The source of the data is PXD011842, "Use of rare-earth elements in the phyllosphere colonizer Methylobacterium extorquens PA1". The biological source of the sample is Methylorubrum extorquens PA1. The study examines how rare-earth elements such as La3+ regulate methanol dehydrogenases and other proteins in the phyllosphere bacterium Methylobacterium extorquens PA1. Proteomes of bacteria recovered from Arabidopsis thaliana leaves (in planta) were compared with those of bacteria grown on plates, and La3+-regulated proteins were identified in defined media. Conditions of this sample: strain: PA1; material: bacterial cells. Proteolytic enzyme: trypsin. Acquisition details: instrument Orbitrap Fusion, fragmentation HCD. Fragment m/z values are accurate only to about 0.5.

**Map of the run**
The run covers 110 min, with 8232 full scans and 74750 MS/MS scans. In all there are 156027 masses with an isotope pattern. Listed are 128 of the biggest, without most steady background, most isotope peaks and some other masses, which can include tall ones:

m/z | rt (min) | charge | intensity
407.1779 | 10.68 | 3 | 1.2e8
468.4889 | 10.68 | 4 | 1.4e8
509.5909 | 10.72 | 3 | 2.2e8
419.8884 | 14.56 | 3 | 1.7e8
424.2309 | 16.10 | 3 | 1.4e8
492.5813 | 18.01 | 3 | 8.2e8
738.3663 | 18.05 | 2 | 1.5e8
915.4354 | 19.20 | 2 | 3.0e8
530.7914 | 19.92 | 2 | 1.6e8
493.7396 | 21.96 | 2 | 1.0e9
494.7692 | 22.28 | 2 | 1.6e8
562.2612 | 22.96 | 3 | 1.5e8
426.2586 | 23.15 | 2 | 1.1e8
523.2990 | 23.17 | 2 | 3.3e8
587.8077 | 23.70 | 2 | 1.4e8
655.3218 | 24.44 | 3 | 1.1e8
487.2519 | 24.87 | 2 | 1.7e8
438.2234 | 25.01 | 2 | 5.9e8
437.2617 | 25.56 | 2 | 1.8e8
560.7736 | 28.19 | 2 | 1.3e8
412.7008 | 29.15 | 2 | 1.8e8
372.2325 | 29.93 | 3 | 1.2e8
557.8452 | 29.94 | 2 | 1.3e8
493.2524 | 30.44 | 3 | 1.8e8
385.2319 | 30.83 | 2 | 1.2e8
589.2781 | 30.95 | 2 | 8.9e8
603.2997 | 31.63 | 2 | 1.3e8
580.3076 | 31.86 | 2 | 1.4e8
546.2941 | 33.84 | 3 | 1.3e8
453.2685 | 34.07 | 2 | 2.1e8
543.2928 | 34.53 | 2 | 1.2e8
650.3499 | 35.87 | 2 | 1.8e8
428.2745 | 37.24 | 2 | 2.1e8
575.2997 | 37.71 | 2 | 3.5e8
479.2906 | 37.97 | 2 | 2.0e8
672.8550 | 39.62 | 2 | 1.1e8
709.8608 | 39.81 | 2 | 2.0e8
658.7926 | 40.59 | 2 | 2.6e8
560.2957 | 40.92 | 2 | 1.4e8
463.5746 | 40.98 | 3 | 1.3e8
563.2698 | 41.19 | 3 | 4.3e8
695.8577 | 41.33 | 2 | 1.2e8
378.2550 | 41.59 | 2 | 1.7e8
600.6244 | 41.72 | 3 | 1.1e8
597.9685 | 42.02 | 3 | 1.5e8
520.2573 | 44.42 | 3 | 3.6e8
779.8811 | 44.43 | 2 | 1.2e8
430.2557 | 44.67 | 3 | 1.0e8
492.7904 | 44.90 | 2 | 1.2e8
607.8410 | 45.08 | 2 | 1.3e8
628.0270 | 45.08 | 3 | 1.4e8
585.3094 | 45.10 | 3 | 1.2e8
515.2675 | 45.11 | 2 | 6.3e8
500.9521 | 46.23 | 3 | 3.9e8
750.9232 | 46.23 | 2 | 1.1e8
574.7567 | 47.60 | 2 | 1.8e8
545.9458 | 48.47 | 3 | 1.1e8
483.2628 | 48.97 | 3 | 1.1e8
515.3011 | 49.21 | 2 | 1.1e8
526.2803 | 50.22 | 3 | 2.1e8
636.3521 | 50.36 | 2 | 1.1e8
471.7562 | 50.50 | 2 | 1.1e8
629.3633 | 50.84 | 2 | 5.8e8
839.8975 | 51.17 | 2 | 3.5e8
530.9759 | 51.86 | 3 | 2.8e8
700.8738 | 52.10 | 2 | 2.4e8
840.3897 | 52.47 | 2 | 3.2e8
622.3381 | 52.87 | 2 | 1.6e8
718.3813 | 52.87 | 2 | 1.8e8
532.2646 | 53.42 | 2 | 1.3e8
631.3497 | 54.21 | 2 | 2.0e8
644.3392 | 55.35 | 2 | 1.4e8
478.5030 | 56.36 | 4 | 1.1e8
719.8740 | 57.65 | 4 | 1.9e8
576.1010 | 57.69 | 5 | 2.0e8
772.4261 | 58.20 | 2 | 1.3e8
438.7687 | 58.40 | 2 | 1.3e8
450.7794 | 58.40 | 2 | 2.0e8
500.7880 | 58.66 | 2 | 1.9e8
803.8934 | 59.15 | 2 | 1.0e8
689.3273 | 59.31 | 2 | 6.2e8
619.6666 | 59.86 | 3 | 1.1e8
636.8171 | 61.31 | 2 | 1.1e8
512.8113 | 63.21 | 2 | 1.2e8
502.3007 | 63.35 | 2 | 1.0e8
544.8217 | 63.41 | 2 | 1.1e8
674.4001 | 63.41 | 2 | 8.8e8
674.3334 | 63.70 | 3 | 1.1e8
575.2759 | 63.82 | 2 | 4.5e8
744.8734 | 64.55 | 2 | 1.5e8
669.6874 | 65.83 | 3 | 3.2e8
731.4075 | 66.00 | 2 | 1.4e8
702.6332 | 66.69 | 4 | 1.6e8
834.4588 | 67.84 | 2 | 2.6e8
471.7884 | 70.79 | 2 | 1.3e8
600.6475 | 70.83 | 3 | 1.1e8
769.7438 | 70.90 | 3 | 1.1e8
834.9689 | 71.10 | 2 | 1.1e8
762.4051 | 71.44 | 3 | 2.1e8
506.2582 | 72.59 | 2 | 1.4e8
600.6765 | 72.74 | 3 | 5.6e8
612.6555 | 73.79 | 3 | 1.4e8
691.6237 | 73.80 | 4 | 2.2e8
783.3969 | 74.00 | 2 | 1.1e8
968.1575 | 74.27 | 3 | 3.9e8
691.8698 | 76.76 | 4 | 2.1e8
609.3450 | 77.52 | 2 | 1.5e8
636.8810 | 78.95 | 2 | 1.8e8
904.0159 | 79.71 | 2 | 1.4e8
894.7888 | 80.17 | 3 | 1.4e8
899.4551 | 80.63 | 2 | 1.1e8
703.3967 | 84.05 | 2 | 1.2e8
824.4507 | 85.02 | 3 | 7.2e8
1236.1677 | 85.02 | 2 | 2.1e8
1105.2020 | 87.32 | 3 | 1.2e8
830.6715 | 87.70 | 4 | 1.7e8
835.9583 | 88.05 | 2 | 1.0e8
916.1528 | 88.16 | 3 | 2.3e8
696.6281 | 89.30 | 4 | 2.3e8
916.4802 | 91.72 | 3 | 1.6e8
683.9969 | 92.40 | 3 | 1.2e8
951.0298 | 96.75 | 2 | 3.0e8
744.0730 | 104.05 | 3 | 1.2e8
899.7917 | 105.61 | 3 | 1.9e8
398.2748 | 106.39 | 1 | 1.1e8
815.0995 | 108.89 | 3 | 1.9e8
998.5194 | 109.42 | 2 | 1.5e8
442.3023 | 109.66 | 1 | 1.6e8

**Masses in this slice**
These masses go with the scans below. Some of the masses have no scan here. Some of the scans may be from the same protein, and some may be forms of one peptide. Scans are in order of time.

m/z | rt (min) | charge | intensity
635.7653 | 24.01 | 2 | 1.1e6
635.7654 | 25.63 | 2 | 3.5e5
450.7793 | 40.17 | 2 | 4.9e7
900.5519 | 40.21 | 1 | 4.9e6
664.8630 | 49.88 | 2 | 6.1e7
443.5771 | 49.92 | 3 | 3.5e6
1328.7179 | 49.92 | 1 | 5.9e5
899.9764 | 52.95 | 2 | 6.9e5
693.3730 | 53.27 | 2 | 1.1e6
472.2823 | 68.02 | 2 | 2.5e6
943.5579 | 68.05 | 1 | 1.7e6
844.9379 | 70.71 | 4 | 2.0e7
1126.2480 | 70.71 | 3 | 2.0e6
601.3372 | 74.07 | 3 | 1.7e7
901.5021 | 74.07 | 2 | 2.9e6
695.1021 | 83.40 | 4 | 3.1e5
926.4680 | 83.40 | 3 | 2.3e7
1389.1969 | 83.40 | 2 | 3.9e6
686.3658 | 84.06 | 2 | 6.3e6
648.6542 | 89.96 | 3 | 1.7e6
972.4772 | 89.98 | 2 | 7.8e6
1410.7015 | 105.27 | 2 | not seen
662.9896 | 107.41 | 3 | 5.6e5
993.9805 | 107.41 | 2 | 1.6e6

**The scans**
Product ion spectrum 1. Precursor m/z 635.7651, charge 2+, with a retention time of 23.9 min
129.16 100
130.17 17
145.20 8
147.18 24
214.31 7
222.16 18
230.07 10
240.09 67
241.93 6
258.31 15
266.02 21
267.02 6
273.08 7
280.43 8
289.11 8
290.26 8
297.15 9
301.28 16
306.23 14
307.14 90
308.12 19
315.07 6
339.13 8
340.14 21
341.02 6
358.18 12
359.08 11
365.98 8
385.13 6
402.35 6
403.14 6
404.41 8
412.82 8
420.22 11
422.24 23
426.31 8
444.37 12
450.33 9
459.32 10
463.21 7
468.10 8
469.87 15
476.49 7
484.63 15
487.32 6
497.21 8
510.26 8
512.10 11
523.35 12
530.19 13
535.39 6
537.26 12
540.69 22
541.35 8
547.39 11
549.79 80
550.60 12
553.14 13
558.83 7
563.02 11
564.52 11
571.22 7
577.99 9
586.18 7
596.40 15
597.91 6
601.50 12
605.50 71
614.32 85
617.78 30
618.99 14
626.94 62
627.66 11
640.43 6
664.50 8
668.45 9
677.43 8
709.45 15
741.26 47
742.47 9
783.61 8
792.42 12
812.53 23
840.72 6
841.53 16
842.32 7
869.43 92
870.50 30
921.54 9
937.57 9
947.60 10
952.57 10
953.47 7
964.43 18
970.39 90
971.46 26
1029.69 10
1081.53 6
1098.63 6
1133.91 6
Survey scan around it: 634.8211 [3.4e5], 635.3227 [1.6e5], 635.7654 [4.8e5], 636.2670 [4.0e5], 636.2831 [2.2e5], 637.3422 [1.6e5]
Sequence: [+43.0058]-EKTGAGMMDC[+57.0215]K, probability 0.80
Source protein: Elongation factor Ts (tsf, A9W4G4, Methylorubrum extorquens), if the peptide is right
Assignments:
y1-H2O	129.16
y8	869.43
y2	307.14
y9	970.39
y10++	549.79
prec-H2O++	626.94
y6	741.26
y8 13C	870.50
y9 13C	971.46
y1	147.18
y3	422.24
y7	812.53
b9	964.43
b2	301.28
y4	553.14
b5	530.19
b4	459.32
a1	145.20
y2-NH3	290.26
y2-H2O	289.11
a2	273.08
y4-H2O	535.39
b3	402.35
y10-NH3	1081.53
y10	1098.63
b3-NH3	385.13

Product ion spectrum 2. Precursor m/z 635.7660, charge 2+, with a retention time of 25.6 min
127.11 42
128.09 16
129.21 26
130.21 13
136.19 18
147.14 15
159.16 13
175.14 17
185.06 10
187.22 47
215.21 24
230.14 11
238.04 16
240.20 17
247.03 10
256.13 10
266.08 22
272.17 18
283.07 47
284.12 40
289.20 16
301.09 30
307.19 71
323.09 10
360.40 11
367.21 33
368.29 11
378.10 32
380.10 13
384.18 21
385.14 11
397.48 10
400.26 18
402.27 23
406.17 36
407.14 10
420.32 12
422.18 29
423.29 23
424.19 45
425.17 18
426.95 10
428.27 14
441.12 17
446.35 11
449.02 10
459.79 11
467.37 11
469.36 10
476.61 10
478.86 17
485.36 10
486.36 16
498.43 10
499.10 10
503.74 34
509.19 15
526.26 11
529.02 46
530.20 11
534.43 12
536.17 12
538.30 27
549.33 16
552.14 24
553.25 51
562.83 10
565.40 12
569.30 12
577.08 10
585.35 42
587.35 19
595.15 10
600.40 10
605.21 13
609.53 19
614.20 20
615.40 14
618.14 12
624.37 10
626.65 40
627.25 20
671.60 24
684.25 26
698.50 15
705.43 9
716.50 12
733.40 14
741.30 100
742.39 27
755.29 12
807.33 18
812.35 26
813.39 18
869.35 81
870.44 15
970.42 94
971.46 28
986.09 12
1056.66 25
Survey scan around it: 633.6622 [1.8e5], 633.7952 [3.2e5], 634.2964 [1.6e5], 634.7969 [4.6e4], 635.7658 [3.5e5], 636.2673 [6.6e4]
Sequence: [+43.0058]-EKTGAGMMDC[+57.0215]K, probability 0.85
Source protein: Elongation factor Ts (tsf, A9W4G4, Methylorubrum extorquens)
Assignments:
y6	741.30
y9	970.42
y8	869.35
y2	307.19
y4	553.25
b2-H2O	283.07
prec-H2O++	626.65
b2	301.09
y3	422.18
y9 13C	971.46
y6 13C	742.39
y7	812.35
y5	684.25
b3	402.27
b3-H2O	384.18
b6	587.35
y2-H2O	289.20
y8 13C	870.44
y1	147.14
b6-H2O	569.30
y4-NH3	536.17

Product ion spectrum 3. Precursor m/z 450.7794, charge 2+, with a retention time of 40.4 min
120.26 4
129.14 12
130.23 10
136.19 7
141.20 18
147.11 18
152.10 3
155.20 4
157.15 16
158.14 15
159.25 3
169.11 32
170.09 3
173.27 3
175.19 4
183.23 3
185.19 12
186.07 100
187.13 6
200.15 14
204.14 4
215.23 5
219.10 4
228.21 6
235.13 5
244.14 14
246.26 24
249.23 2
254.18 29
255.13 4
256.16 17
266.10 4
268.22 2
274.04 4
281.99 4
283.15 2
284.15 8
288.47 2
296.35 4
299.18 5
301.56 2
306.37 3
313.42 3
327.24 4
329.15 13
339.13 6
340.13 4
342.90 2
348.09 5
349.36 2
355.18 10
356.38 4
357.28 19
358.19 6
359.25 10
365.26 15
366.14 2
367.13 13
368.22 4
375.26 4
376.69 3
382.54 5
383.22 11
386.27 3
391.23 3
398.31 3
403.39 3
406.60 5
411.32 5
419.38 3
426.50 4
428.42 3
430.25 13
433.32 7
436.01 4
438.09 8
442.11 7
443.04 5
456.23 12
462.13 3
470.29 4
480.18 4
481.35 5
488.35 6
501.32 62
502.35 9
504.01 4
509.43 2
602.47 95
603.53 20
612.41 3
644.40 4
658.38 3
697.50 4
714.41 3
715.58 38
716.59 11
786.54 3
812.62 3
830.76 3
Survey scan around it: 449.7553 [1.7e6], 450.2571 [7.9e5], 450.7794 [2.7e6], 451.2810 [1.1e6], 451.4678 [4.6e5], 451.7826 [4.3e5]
Sequence: ANITAALVK, probability 0.99
Source protein: Elongation factor Ts (tsf, A9W4G4, Methylorubrum extorquens)
Assignments:
b2	186.07
y6	602.47
y5	501.32
y7	715.58
b2-NH3	169.11
y2	246.26
y6 13C	603.53
y1	147.11
y4	430.25
y1-H2O	129.14
y7 13C	716.59
b4-NH3	383.22
y3	359.25
y5 13C	502.35
y2-H2O	228.21
b3	299.18
y7-H2O	697.50

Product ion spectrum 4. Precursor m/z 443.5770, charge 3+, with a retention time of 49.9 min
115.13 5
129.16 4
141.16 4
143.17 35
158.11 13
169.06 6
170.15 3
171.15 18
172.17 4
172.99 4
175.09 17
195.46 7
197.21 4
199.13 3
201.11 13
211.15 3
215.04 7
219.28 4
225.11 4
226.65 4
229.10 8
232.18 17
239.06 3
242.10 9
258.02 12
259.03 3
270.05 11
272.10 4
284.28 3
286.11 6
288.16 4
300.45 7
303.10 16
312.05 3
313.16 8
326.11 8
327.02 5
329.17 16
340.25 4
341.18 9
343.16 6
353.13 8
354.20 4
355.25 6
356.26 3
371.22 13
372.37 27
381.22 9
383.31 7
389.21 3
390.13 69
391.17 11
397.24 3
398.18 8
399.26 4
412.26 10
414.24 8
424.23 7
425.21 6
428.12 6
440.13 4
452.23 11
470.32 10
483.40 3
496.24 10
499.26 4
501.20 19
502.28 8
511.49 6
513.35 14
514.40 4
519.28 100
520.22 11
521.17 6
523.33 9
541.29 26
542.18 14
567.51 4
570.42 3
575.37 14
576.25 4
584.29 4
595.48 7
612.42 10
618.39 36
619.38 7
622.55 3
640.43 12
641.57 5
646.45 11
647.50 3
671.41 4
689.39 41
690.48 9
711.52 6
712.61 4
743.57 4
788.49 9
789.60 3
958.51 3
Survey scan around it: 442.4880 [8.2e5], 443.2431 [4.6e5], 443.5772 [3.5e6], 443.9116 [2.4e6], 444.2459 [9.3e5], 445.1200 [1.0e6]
Sequence: VAAEGLVAVESAGR, probability 0.99
Source protein: Elongation factor Ts (tsf, A9W4G4, Methylorubrum extorquens)
Assignments:
y5	519.28
y4	390.13
y7	689.39
y6	618.39
a2	143.17
b6	541.29
y5-H2O	501.20
b2	171.15
y1	175.09
y2	232.18
y3	303.10
a6	513.35
b4	371.22
y1-NH3	158.11
b7	640.43
y5 13C	520.22
y4 13C	391.17
b10++	470.32
y8	788.49
b3	242.10
y7 13C	690.48
b6-H2O	523.33
y6 13C	619.38
b8	711.52
b7 13C	641.57
y10	958.51
y8 13C	789.60

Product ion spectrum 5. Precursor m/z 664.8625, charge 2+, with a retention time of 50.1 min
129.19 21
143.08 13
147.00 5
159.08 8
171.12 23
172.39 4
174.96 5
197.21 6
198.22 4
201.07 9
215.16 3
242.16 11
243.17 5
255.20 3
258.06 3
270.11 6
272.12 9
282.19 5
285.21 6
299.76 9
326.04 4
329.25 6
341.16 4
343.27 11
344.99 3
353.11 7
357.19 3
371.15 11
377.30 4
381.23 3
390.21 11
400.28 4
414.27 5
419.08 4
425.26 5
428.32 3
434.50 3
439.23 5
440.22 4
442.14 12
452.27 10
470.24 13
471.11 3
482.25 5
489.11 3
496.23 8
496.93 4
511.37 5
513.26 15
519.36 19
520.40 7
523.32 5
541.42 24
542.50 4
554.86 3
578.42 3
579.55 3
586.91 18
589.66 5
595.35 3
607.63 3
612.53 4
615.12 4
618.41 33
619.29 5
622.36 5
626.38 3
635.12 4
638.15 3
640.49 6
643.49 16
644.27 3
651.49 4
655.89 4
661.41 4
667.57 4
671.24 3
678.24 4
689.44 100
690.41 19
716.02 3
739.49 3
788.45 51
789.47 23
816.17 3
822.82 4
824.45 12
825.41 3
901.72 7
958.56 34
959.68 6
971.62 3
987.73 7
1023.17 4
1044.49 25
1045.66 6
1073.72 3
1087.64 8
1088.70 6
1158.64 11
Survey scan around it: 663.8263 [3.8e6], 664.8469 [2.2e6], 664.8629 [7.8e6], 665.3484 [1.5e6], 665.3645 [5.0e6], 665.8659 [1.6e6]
Same neutral mass as scan 4, at another charge and at about the same time. Recurring here: that scan's b6, b7, y4, y5, y6, y7, y8 and y10.
Sequence: VAAEGLVAVESAGR, probability 0.99
Source protein: Elongation factor Ts (tsf, A9W4G4, Methylorubrum extorquens)
Assignments:
y7	689.44
y8	788.45
y10	958.56
y6	618.41
b6	541.42
y8 13C	789.47
b2	171.12
y7 13C	690.41
y5	519.36
a6	513.26
a2	143.08
b3	242.16
a4	343.27
b4	371.15
y12	1158.64
y4	390.21
y11	1087.64
y5 13C	520.40
y11 13C	1088.70
b7	640.49
y10 13C	959.68
y3-H2O	285.21
y6 13C	619.29
b7-H2O	622.36
b6-H2O	523.32
a5	400.28
b6 13C	542.50
b5	428.32
y2-NH3	215.16

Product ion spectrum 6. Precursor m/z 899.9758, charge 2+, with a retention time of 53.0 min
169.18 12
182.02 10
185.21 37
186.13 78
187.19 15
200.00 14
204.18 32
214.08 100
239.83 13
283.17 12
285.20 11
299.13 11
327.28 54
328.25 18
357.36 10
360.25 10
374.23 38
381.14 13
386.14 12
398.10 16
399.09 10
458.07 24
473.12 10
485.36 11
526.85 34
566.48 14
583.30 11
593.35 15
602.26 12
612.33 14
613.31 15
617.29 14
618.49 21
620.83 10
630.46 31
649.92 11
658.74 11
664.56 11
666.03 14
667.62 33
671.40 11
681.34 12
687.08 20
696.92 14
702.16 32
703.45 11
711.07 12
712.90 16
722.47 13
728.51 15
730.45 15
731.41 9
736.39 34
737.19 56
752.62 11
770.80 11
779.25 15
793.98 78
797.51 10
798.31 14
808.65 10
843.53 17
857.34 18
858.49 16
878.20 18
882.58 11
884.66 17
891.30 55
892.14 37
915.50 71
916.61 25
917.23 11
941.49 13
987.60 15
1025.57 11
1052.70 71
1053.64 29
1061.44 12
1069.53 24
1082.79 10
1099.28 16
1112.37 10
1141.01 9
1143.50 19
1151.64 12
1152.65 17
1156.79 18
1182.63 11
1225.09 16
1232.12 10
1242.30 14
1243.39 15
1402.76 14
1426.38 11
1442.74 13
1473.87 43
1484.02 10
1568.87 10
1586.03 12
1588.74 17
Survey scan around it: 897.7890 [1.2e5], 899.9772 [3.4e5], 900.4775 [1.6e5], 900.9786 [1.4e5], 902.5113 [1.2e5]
Sequence: [+57.0215]-GVIASYVHGQINEGLGK, probability 0.65
Source protein: Elongation factor Ts (tsf, A9W4G4, Methylorubrum extorquens), if the peptide is right
Assignments:
b2	214.08
a2	186.13
y9	915.50
y10	1052.70
y14++	737.19
prec-H2O++	891.30
b3	327.28
y4	374.23
y10++	526.85
y2	204.18
y10 13C	1053.64
y9 13C	916.61
b10	1069.53
b4	398.10
y8	858.49
y7	730.45
y6	617.29
b9	941.49
y11	1151.64
b11	1182.63
b5	485.36
a3 or y3-H2O	299.13

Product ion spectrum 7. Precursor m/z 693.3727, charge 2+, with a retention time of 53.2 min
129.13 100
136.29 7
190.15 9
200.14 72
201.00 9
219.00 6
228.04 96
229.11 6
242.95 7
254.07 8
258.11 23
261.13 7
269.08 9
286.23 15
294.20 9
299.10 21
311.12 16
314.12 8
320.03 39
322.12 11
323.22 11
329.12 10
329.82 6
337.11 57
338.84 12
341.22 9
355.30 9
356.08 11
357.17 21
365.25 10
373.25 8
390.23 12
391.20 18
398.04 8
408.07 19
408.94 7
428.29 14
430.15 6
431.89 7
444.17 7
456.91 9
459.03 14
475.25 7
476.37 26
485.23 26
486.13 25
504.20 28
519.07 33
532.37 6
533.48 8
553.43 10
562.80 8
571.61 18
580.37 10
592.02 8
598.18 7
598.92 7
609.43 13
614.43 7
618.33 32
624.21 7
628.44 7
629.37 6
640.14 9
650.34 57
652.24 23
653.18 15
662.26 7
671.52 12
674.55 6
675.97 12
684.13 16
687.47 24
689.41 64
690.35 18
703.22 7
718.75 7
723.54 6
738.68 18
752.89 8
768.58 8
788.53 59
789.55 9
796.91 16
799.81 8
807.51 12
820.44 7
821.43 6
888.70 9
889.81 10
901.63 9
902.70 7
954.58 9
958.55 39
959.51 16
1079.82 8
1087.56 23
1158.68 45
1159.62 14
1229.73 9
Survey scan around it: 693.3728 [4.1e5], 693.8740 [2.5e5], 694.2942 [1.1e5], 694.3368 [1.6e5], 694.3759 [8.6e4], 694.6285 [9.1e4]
Against scan 5, the neutral mass is about 57.02 Da heavier. Recurring here: scan 5's y4, y5, y6, y7, y8, y10, y11 and y12. Shifted by that mass: scan 5's b2 to 228.04, b3 to 299.10, b4 to 428.29, b5 to 485.23, b6 to 598.18.
Sequence: [+57.0215]-VAAEGLVAVESAGR, probability 0.80
Source protein: Elongation factor Ts (tsf, A9W4G4, Methylorubrum extorquens), if the peptide is right
Assignments:
a1	129.13
b2	228.04
a2	200.14
y7	689.41
y8	788.53
y12	1158.68
y10	958.55
y5	519.07
y6	618.33
b5	485.23
y11	1087.56
b3	299.10
y7 13C	690.35
y10 13C	959.51
y3-NH3	286.23
y12 13C	1159.62
b4	428.29
y4	390.23
b6-H2O	580.37
y13	1229.73
y9	901.63
y8 13C	789.55
y4-NH3	373.25
b8	768.58
b6	598.18

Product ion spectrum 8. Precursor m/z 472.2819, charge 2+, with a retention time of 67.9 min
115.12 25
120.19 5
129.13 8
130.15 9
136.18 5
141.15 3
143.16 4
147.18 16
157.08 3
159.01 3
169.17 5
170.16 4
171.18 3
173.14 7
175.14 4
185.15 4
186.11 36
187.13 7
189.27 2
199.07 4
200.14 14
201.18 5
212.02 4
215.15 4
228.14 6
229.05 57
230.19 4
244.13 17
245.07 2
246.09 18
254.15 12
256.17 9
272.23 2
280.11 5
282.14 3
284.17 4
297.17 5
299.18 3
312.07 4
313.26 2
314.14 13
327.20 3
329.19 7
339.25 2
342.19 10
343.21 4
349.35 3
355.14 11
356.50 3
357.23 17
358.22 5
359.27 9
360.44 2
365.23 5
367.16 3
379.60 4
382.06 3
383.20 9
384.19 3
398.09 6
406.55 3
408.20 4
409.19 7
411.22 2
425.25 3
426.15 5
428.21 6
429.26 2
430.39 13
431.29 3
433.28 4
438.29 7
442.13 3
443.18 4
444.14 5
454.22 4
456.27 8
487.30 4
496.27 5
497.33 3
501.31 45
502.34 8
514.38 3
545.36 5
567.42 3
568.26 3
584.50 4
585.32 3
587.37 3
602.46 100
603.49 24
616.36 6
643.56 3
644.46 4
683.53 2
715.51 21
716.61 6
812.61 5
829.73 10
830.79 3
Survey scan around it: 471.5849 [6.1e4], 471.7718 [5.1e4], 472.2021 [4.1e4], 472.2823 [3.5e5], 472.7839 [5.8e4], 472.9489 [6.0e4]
Against scan 3, this peptide measures about 43.00 Da heavier. Shared peaks include that scan's y1, y2, y3, y4, y5, y6 and y7. Shifted by that mass: that scan's b2 to 229.05, b3 to 342.19.
Sequence: [+43.0058]-ANITAALVK, probability 0.85
Source protein: Elongation factor Ts (tsf, A9W4G4, Methylorubrum extorquens)
Assignments:
y6	602.46
b2	229.05
y5	501.31
b1	115.12
y6 13C	603.49
y7	715.51
y2	246.09
y1	147.18
a3	314.14
y4	430.39
y8	829.73
b3	342.19
y1-NH3	130.15
y3	359.27
y1-H2O	129.13
y5 13C	502.34
y7 13C	716.61
b5-H2O	496.27
b4	443.18
b2-NH3	212.02
y8 13C	830.79
b6-H2O	567.42
b5	514.38
y4 13C	431.29
b4-H2O	425.25
y3 13C	360.44

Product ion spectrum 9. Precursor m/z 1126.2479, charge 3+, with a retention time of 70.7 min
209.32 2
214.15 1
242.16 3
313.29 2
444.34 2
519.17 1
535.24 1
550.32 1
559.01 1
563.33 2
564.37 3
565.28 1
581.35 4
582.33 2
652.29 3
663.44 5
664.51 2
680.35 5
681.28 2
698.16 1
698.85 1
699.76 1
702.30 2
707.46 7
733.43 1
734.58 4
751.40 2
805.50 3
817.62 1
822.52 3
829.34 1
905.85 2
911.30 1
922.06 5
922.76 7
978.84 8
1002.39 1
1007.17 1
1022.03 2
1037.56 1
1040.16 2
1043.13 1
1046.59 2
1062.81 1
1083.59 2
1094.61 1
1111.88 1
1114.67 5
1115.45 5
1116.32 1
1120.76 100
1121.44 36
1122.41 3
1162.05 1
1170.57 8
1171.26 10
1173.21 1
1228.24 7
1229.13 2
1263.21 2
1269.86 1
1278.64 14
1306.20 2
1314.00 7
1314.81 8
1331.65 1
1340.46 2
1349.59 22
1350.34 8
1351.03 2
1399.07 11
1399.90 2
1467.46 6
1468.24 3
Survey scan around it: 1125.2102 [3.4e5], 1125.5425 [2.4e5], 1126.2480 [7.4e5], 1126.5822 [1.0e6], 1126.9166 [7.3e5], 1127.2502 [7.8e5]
Sequence: QIAMHVAATNPTALDASGVDQAVVERESNILR, probability 0.90
Source protein: Elongation factor Ts (tsf, A9W4G4, Methylorubrum extorquens)
Assignments:
y26++	1349.59
y24++ or a13	1278.64
y27++	1399.07
y22++	1170.57
y28+++	978.84
b26-H2O++	1314.81
y25++	1314.00
y12++	707.46
y28++	1467.46
y9	1115.45
b6	680.35
y17++	922.06
b6-NH3	663.44
b5	581.35
a6	652.29
b5-NH3	564.37
b2	242.16
b8	822.52
b3	313.29
b6 13C	681.28
b21++	1046.59
b6-NH3 13C	664.51
b5 13C	582.33
b5-NH3 13C	565.28
y9 13C	1116.32

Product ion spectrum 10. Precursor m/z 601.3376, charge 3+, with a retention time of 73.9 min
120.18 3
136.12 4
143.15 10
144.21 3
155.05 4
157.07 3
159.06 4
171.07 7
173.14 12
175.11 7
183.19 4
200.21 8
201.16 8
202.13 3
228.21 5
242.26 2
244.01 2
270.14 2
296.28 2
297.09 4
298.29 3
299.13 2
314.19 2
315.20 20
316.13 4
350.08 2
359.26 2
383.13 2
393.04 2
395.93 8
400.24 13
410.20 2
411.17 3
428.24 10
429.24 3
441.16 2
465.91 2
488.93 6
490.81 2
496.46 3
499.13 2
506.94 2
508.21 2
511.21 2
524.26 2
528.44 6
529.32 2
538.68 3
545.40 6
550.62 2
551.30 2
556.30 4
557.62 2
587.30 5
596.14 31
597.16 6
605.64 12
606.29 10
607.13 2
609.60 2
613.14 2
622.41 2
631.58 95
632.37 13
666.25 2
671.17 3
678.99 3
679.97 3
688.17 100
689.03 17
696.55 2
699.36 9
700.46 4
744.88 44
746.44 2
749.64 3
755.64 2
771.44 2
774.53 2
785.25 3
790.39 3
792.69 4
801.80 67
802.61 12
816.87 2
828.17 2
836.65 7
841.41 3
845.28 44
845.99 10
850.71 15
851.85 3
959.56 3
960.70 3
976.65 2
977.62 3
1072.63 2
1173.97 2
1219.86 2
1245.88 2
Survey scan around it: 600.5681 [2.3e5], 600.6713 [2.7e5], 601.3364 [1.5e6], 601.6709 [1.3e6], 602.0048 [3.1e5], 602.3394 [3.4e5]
Sequence: LSNLIATIGENMTLRR, probability 0.99
Source protein: Elongation factor Ts (tsf, A9W4G4, Methylorubrum extorquens)
Assignments:
y12++	688.17
y11++	631.58
y14++	801.80
y15++	845.28
y13++	744.88
y10++	596.14
b3	315.20
a4	400.24
a2	173.14
b4	428.24
y6++	395.93
b2	201.16
y1	175.11
y8++	488.93
b2-H2O	183.19
y6	790.39
b4 13C	429.24
b10++	506.94
y2-NH3	314.19

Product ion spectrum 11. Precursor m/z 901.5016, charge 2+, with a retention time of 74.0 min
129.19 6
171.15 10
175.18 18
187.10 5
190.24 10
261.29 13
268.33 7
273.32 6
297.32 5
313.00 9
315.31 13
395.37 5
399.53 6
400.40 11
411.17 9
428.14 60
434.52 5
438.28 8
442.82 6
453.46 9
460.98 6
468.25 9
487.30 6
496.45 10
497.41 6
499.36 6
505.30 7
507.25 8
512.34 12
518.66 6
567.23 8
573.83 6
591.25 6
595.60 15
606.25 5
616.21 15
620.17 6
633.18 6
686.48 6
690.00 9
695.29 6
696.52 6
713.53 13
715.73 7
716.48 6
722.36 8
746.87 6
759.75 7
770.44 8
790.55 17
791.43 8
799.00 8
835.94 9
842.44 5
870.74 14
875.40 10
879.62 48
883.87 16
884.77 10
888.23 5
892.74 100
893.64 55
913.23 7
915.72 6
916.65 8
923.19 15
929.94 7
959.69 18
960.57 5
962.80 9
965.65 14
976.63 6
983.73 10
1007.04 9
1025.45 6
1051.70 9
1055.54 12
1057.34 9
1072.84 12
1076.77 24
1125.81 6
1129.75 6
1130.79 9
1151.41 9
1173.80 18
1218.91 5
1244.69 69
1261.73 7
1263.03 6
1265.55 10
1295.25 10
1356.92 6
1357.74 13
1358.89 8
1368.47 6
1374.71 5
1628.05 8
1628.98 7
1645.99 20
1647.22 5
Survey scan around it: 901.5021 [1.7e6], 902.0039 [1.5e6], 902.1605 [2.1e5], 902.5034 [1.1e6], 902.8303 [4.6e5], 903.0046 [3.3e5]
Same neutral mass as scan 10, at another charge and at about the same time. Shared peaks include that scan's b3, y1 and y6.
Sequence: LSNLIATIGENMTLRR, probability 0.99
Source protein: Elongation factor Ts (tsf, A9W4G4, Methylorubrum extorquens)
Assignments:
prec-H2O++	892.74
y11-NH3	1244.69
y10-NH3	1173.80
y1	175.18
y6	790.55
b3	315.31
b7	713.53
y12-NH3	1357.74
a4	400.40
b15	1628.05
y6 13C	791.43
y11	1261.73
b15 13C	1628.98
y12-H2O	1356.92
y8	976.63
b3-H2O	297.32

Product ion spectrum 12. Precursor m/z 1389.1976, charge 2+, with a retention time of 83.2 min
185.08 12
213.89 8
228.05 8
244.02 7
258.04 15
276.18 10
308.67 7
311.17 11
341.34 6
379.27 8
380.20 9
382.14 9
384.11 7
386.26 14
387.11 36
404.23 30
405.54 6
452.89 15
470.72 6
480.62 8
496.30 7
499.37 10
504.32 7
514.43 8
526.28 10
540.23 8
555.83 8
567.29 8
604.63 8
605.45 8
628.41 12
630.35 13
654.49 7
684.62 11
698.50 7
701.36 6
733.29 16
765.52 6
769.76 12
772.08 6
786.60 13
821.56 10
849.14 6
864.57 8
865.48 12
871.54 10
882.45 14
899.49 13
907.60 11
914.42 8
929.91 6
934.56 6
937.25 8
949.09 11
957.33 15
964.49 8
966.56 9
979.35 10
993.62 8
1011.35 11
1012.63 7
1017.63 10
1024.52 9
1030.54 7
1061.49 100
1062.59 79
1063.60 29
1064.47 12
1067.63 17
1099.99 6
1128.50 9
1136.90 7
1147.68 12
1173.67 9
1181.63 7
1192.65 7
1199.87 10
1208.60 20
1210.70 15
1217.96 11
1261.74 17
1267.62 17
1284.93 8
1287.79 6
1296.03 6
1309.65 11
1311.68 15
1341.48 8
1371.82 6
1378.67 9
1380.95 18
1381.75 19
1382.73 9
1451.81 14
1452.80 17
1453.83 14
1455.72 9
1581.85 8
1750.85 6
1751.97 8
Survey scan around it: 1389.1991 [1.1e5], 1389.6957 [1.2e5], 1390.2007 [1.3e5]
Sequence: LALNTDGTLEGLQAATFPGSSETVQEK, probability 0.99
Source protein: Elongation factor Ts (tsf, A9W4G4, Methylorubrum extorquens)
Assignments:
y10	1061.49
y10 13C	1062.59
y3-NH3	387.11
y3	404.23
y11	1208.60
b11-H2O	1067.63
y6	733.29
y14	1451.81
y3-H2O	386.26
b9-NH3	882.45
b9	899.49
b8	786.60
b2	185.08
b6	628.41
y12	1309.65
b10-NH3	1011.35
y8	907.60
a9	871.54
y2	276.18
y9	964.49
b5-NH3	496.30
b12-NH3	1181.63

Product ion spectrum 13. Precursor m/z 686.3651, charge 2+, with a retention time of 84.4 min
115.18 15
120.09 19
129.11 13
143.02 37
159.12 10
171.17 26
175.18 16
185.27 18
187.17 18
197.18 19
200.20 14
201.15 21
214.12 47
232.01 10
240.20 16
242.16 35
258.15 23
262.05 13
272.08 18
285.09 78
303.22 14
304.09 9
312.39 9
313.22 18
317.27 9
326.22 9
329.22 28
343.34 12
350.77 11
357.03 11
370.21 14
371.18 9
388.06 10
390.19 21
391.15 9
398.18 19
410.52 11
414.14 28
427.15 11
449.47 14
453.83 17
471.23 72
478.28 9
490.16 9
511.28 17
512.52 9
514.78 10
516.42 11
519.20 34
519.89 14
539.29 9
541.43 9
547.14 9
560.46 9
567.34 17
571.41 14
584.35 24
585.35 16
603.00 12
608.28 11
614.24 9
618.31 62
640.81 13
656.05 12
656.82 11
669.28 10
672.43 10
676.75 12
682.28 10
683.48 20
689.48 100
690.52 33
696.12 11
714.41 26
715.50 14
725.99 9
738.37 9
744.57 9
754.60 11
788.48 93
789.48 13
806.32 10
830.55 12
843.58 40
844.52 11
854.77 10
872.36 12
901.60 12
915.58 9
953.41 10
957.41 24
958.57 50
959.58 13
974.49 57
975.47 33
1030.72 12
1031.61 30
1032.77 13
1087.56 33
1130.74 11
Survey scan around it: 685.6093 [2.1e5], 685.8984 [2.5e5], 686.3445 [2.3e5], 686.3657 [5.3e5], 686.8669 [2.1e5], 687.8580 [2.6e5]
Against scan 5, the neutral mass is about 43.01 Da heavier. Shared peaks include scan 5's y4, y5, y6, y7, y8, y10 and y11. Moved by the same mass: scan 5's b2 to 214.12, b3 to 285.09, b4 to 414.14, b5 to 471.23, b6 to 584.35.
Sequence: [+43.0058]-VAAEGLVAVESAGR, probability 0.90
Source protein: Elongation factor Ts (tsf, A9W4G4, Methylorubrum extorquens)
Assignments:
y7	689.48
y8	788.48
b3	285.09
b5	471.23
y6	618.31
y10	958.57
b2	214.12
b1	143.02
y5	519.20
y11	1087.56
y7 13C	690.52
b4	414.14
b6	584.35
y4	390.19
b7	683.48
y1	175.18
a1	115.18
y3	303.22
y8 13C	789.48
y10 13C	959.58
y9	901.60
y2	232.01

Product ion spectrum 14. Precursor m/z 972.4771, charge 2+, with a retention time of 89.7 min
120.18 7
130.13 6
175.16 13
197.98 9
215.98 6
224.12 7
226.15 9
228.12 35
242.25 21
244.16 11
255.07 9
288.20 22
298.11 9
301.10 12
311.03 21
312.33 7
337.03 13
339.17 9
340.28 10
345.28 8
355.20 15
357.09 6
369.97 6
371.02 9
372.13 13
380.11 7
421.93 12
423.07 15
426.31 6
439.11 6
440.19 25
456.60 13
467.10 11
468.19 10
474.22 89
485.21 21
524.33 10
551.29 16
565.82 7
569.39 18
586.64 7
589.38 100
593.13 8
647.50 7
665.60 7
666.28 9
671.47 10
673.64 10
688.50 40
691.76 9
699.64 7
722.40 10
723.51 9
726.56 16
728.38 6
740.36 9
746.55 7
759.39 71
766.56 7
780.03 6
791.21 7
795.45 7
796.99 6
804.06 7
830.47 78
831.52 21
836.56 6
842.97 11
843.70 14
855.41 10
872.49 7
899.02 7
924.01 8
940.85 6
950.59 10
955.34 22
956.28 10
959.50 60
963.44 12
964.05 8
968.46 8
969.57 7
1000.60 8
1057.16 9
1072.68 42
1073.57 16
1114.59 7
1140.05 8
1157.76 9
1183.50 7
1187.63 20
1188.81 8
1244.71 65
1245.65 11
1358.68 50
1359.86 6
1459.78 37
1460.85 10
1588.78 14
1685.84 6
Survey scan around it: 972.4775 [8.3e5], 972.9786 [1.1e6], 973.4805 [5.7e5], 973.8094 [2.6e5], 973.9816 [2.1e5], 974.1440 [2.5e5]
Sequence: GALNETNGDLEAAVDWLR, probability 0.99
Source protein: Elongation factor Ts (tsf, A9W4G4, Methylorubrum extorquens)
Assignments:
y4	589.38
y3	474.22
y7	830.47
y6	759.39
y11	1244.71
y8	959.50
y12	1358.68
y9	1072.68
y5	688.50
y13	1459.78
y2	288.20
b5	485.21
b3	242.25
y7 13C	831.52
y10	1187.63
b6-NH3	569.39
y9 13C	1073.57
y14	1588.78
y1	175.16
prec-H2O++	963.44
y11 13C	1245.65
b9-NH3	855.41
y13 13C	1460.85
b8-NH3	740.36
b4-NH3	339.17
y10 13C	1188.81
b10-NH3	968.46
b3-H2O	224.12
b11	1114.59
b9	872.49
y15-NH3	1685.84
y12 13C	1359.86

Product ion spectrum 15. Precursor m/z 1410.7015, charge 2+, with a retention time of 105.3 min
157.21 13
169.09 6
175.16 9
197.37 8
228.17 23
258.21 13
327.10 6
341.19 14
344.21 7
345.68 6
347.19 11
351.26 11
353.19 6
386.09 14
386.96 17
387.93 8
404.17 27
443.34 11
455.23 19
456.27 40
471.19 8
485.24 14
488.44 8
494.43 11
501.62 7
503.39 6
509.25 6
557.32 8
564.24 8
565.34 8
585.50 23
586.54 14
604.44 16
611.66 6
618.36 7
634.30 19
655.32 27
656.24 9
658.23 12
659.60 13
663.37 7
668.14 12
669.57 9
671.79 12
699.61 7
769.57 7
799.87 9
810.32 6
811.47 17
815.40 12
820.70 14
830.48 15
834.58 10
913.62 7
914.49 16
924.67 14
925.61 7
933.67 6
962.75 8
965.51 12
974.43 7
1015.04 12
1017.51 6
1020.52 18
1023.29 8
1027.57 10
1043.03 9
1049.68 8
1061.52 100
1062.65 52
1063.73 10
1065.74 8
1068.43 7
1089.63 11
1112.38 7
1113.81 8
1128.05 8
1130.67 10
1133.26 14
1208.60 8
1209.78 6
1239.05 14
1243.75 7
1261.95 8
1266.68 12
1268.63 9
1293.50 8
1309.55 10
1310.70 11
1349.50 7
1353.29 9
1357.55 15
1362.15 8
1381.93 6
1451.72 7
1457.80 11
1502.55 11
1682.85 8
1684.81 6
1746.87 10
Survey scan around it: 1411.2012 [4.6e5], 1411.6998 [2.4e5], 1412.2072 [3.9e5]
Against scan 12, the neutral mass is about 43.01 Da heavier. The peaks in common include scan 12's y3, y10, y11, y12 and y14. Shifted by that mass: that scan's b2 to 228.17.
Sequence: [+43.0058]-LALNTDGTLEGLQAATFPGSSETVQEK, probability 0.90
Source protein: Elongation factor Ts (tsf, A9W4G4, Methylorubrum extorquens)
Assignments:
y10	1061.52
y10 13C	1062.65
y3	404.17
b2	228.17
b4	455.23
b8-H2O	811.47
a9	914.49
y5	604.44
y22++	1133.26
b3	341.19
y4-H2O	485.24
b9-H2O	924.67
b1	157.21
y2-H2O	258.21
y12	1309.55
y11	1208.60
y14	1451.72
y4	503.39
y11 13C	1209.78

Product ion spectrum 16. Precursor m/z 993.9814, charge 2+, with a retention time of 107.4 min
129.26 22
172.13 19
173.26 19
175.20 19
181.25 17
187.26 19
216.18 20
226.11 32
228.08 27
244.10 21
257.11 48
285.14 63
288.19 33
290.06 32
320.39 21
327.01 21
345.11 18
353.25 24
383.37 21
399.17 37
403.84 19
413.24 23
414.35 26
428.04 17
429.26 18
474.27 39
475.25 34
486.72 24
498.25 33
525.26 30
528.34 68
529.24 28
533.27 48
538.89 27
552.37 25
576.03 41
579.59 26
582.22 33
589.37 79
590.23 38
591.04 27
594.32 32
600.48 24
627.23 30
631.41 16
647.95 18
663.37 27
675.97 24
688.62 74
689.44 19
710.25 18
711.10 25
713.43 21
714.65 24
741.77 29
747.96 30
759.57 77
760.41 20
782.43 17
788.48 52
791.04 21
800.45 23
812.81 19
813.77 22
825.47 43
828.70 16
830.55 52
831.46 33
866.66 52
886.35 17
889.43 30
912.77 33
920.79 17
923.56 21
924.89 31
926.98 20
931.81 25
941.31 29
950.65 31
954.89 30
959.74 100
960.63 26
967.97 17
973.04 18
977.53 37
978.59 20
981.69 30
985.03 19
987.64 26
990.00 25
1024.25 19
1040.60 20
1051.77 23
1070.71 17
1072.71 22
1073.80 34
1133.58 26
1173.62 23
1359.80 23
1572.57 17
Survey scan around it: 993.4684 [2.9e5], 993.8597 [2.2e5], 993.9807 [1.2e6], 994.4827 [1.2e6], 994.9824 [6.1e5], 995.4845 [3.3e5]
Against scan 14, this peptide measures about 43.01 Da heavier. Shared peaks include scan 14's y2, y3, y4, y5, y6, y7, y8 and y9. Moved by the same mass: that scan's b3 to 285.14, b5 to 528.34.
Sequence: [+43.0058]-GALNETNGDLEAAVDWLR, probability 0.90
Source protein: Elongation factor Ts (tsf, A9W4G4, Methylorubrum extorquens)
Assignments:
y8	959.74
y4	589.37
y6	759.57
y5	688.62
b5	528.34
b3	285.14
y7	830.55
a3	257.11
y3	474.27
y4 13C	590.23
b4	399.17
y2	288.19
y7 13C	831.46
y10++	594.32
b5 13C	529.24
y8 13C	960.63
b8	800.45
y9	1072.71
y6 13C	760.41
prec-H2O++	985.03
y5 13C	689.44
y1	175.20
b2	172.13
b8-H2O	782.43

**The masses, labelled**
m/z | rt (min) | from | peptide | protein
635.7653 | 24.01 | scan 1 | [+43.0058]-EKTGAGMMDC[+57.0215]K (uncertain) | tsf, if the peptide is right
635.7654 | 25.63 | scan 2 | [+43.0058]-EKTGAGMMDC[+57.0215]K | tsf
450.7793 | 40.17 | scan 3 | ANITAALVK | tsf
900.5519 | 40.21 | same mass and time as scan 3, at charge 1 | ANITAALVK | tsf
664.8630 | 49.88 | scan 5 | VAAEGLVAVESAGR | tsf
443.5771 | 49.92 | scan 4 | VAAEGLVAVESAGR | tsf
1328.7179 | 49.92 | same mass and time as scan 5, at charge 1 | VAAEGLVAVESAGR | tsf
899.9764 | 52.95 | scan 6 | [+57.0215]-GVIASYVHGQINEGLGK (uncertain) | tsf, if the peptide is right
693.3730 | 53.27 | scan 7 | [+57.0215]-VAAEGLVAVESAGR (uncertain) | tsf, if the peptide is right
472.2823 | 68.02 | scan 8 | [+43.0058]-ANITAALVK | tsf
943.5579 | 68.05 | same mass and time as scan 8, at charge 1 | [+43.0058]-ANITAALVK | tsf
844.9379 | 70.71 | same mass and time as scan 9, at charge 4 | QIAMHVAATNPTALDASGVDQAVVERESNILR | tsf
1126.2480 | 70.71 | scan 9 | QIAMHVAATNPTALDASGVDQAVVERESNILR | tsf
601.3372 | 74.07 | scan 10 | LSNLIATIGENMTLRR | tsf
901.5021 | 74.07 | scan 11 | LSNLIATIGENMTLRR | tsf
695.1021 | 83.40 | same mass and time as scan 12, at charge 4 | LALNTDGTLEGLQAATFPGSSETVQEK | tsf
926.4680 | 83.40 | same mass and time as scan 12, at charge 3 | LALNTDGTLEGLQAATFPGSSETVQEK | tsf
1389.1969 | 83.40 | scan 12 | LALNTDGTLEGLQAATFPGSSETVQEK | tsf
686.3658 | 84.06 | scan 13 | [+43.0058]-VAAEGLVAVESAGR | tsf
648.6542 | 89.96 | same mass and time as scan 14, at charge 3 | GALNETNGDLEAAVDWLR | tsf
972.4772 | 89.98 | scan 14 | GALNETNGDLEAAVDWLR | tsf
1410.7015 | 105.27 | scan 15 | [+43.0058]-LALNTDGTLEGLQAATFPGSSETVQEK | tsf
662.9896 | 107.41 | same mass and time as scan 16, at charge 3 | [+43.0058]-GALNETNGDLEAAVDWLR | tsf
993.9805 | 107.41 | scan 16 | [+43.0058]-GALNETNGDLEAAVDWLR | tsf

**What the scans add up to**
- Scans 2, 3, 4, 5, 8, 9, 10, 11, 12, 13, 14, 15 and 16: 7 peptides of Elongation factor Ts (tsf, A9W4G4, Methylorubrum extorquens). These scans cover residues 2-10, 14-42, 56-69, 99-141 and 188-219 of its 306 residues. Scans 1, 6 and 7 may belong here too.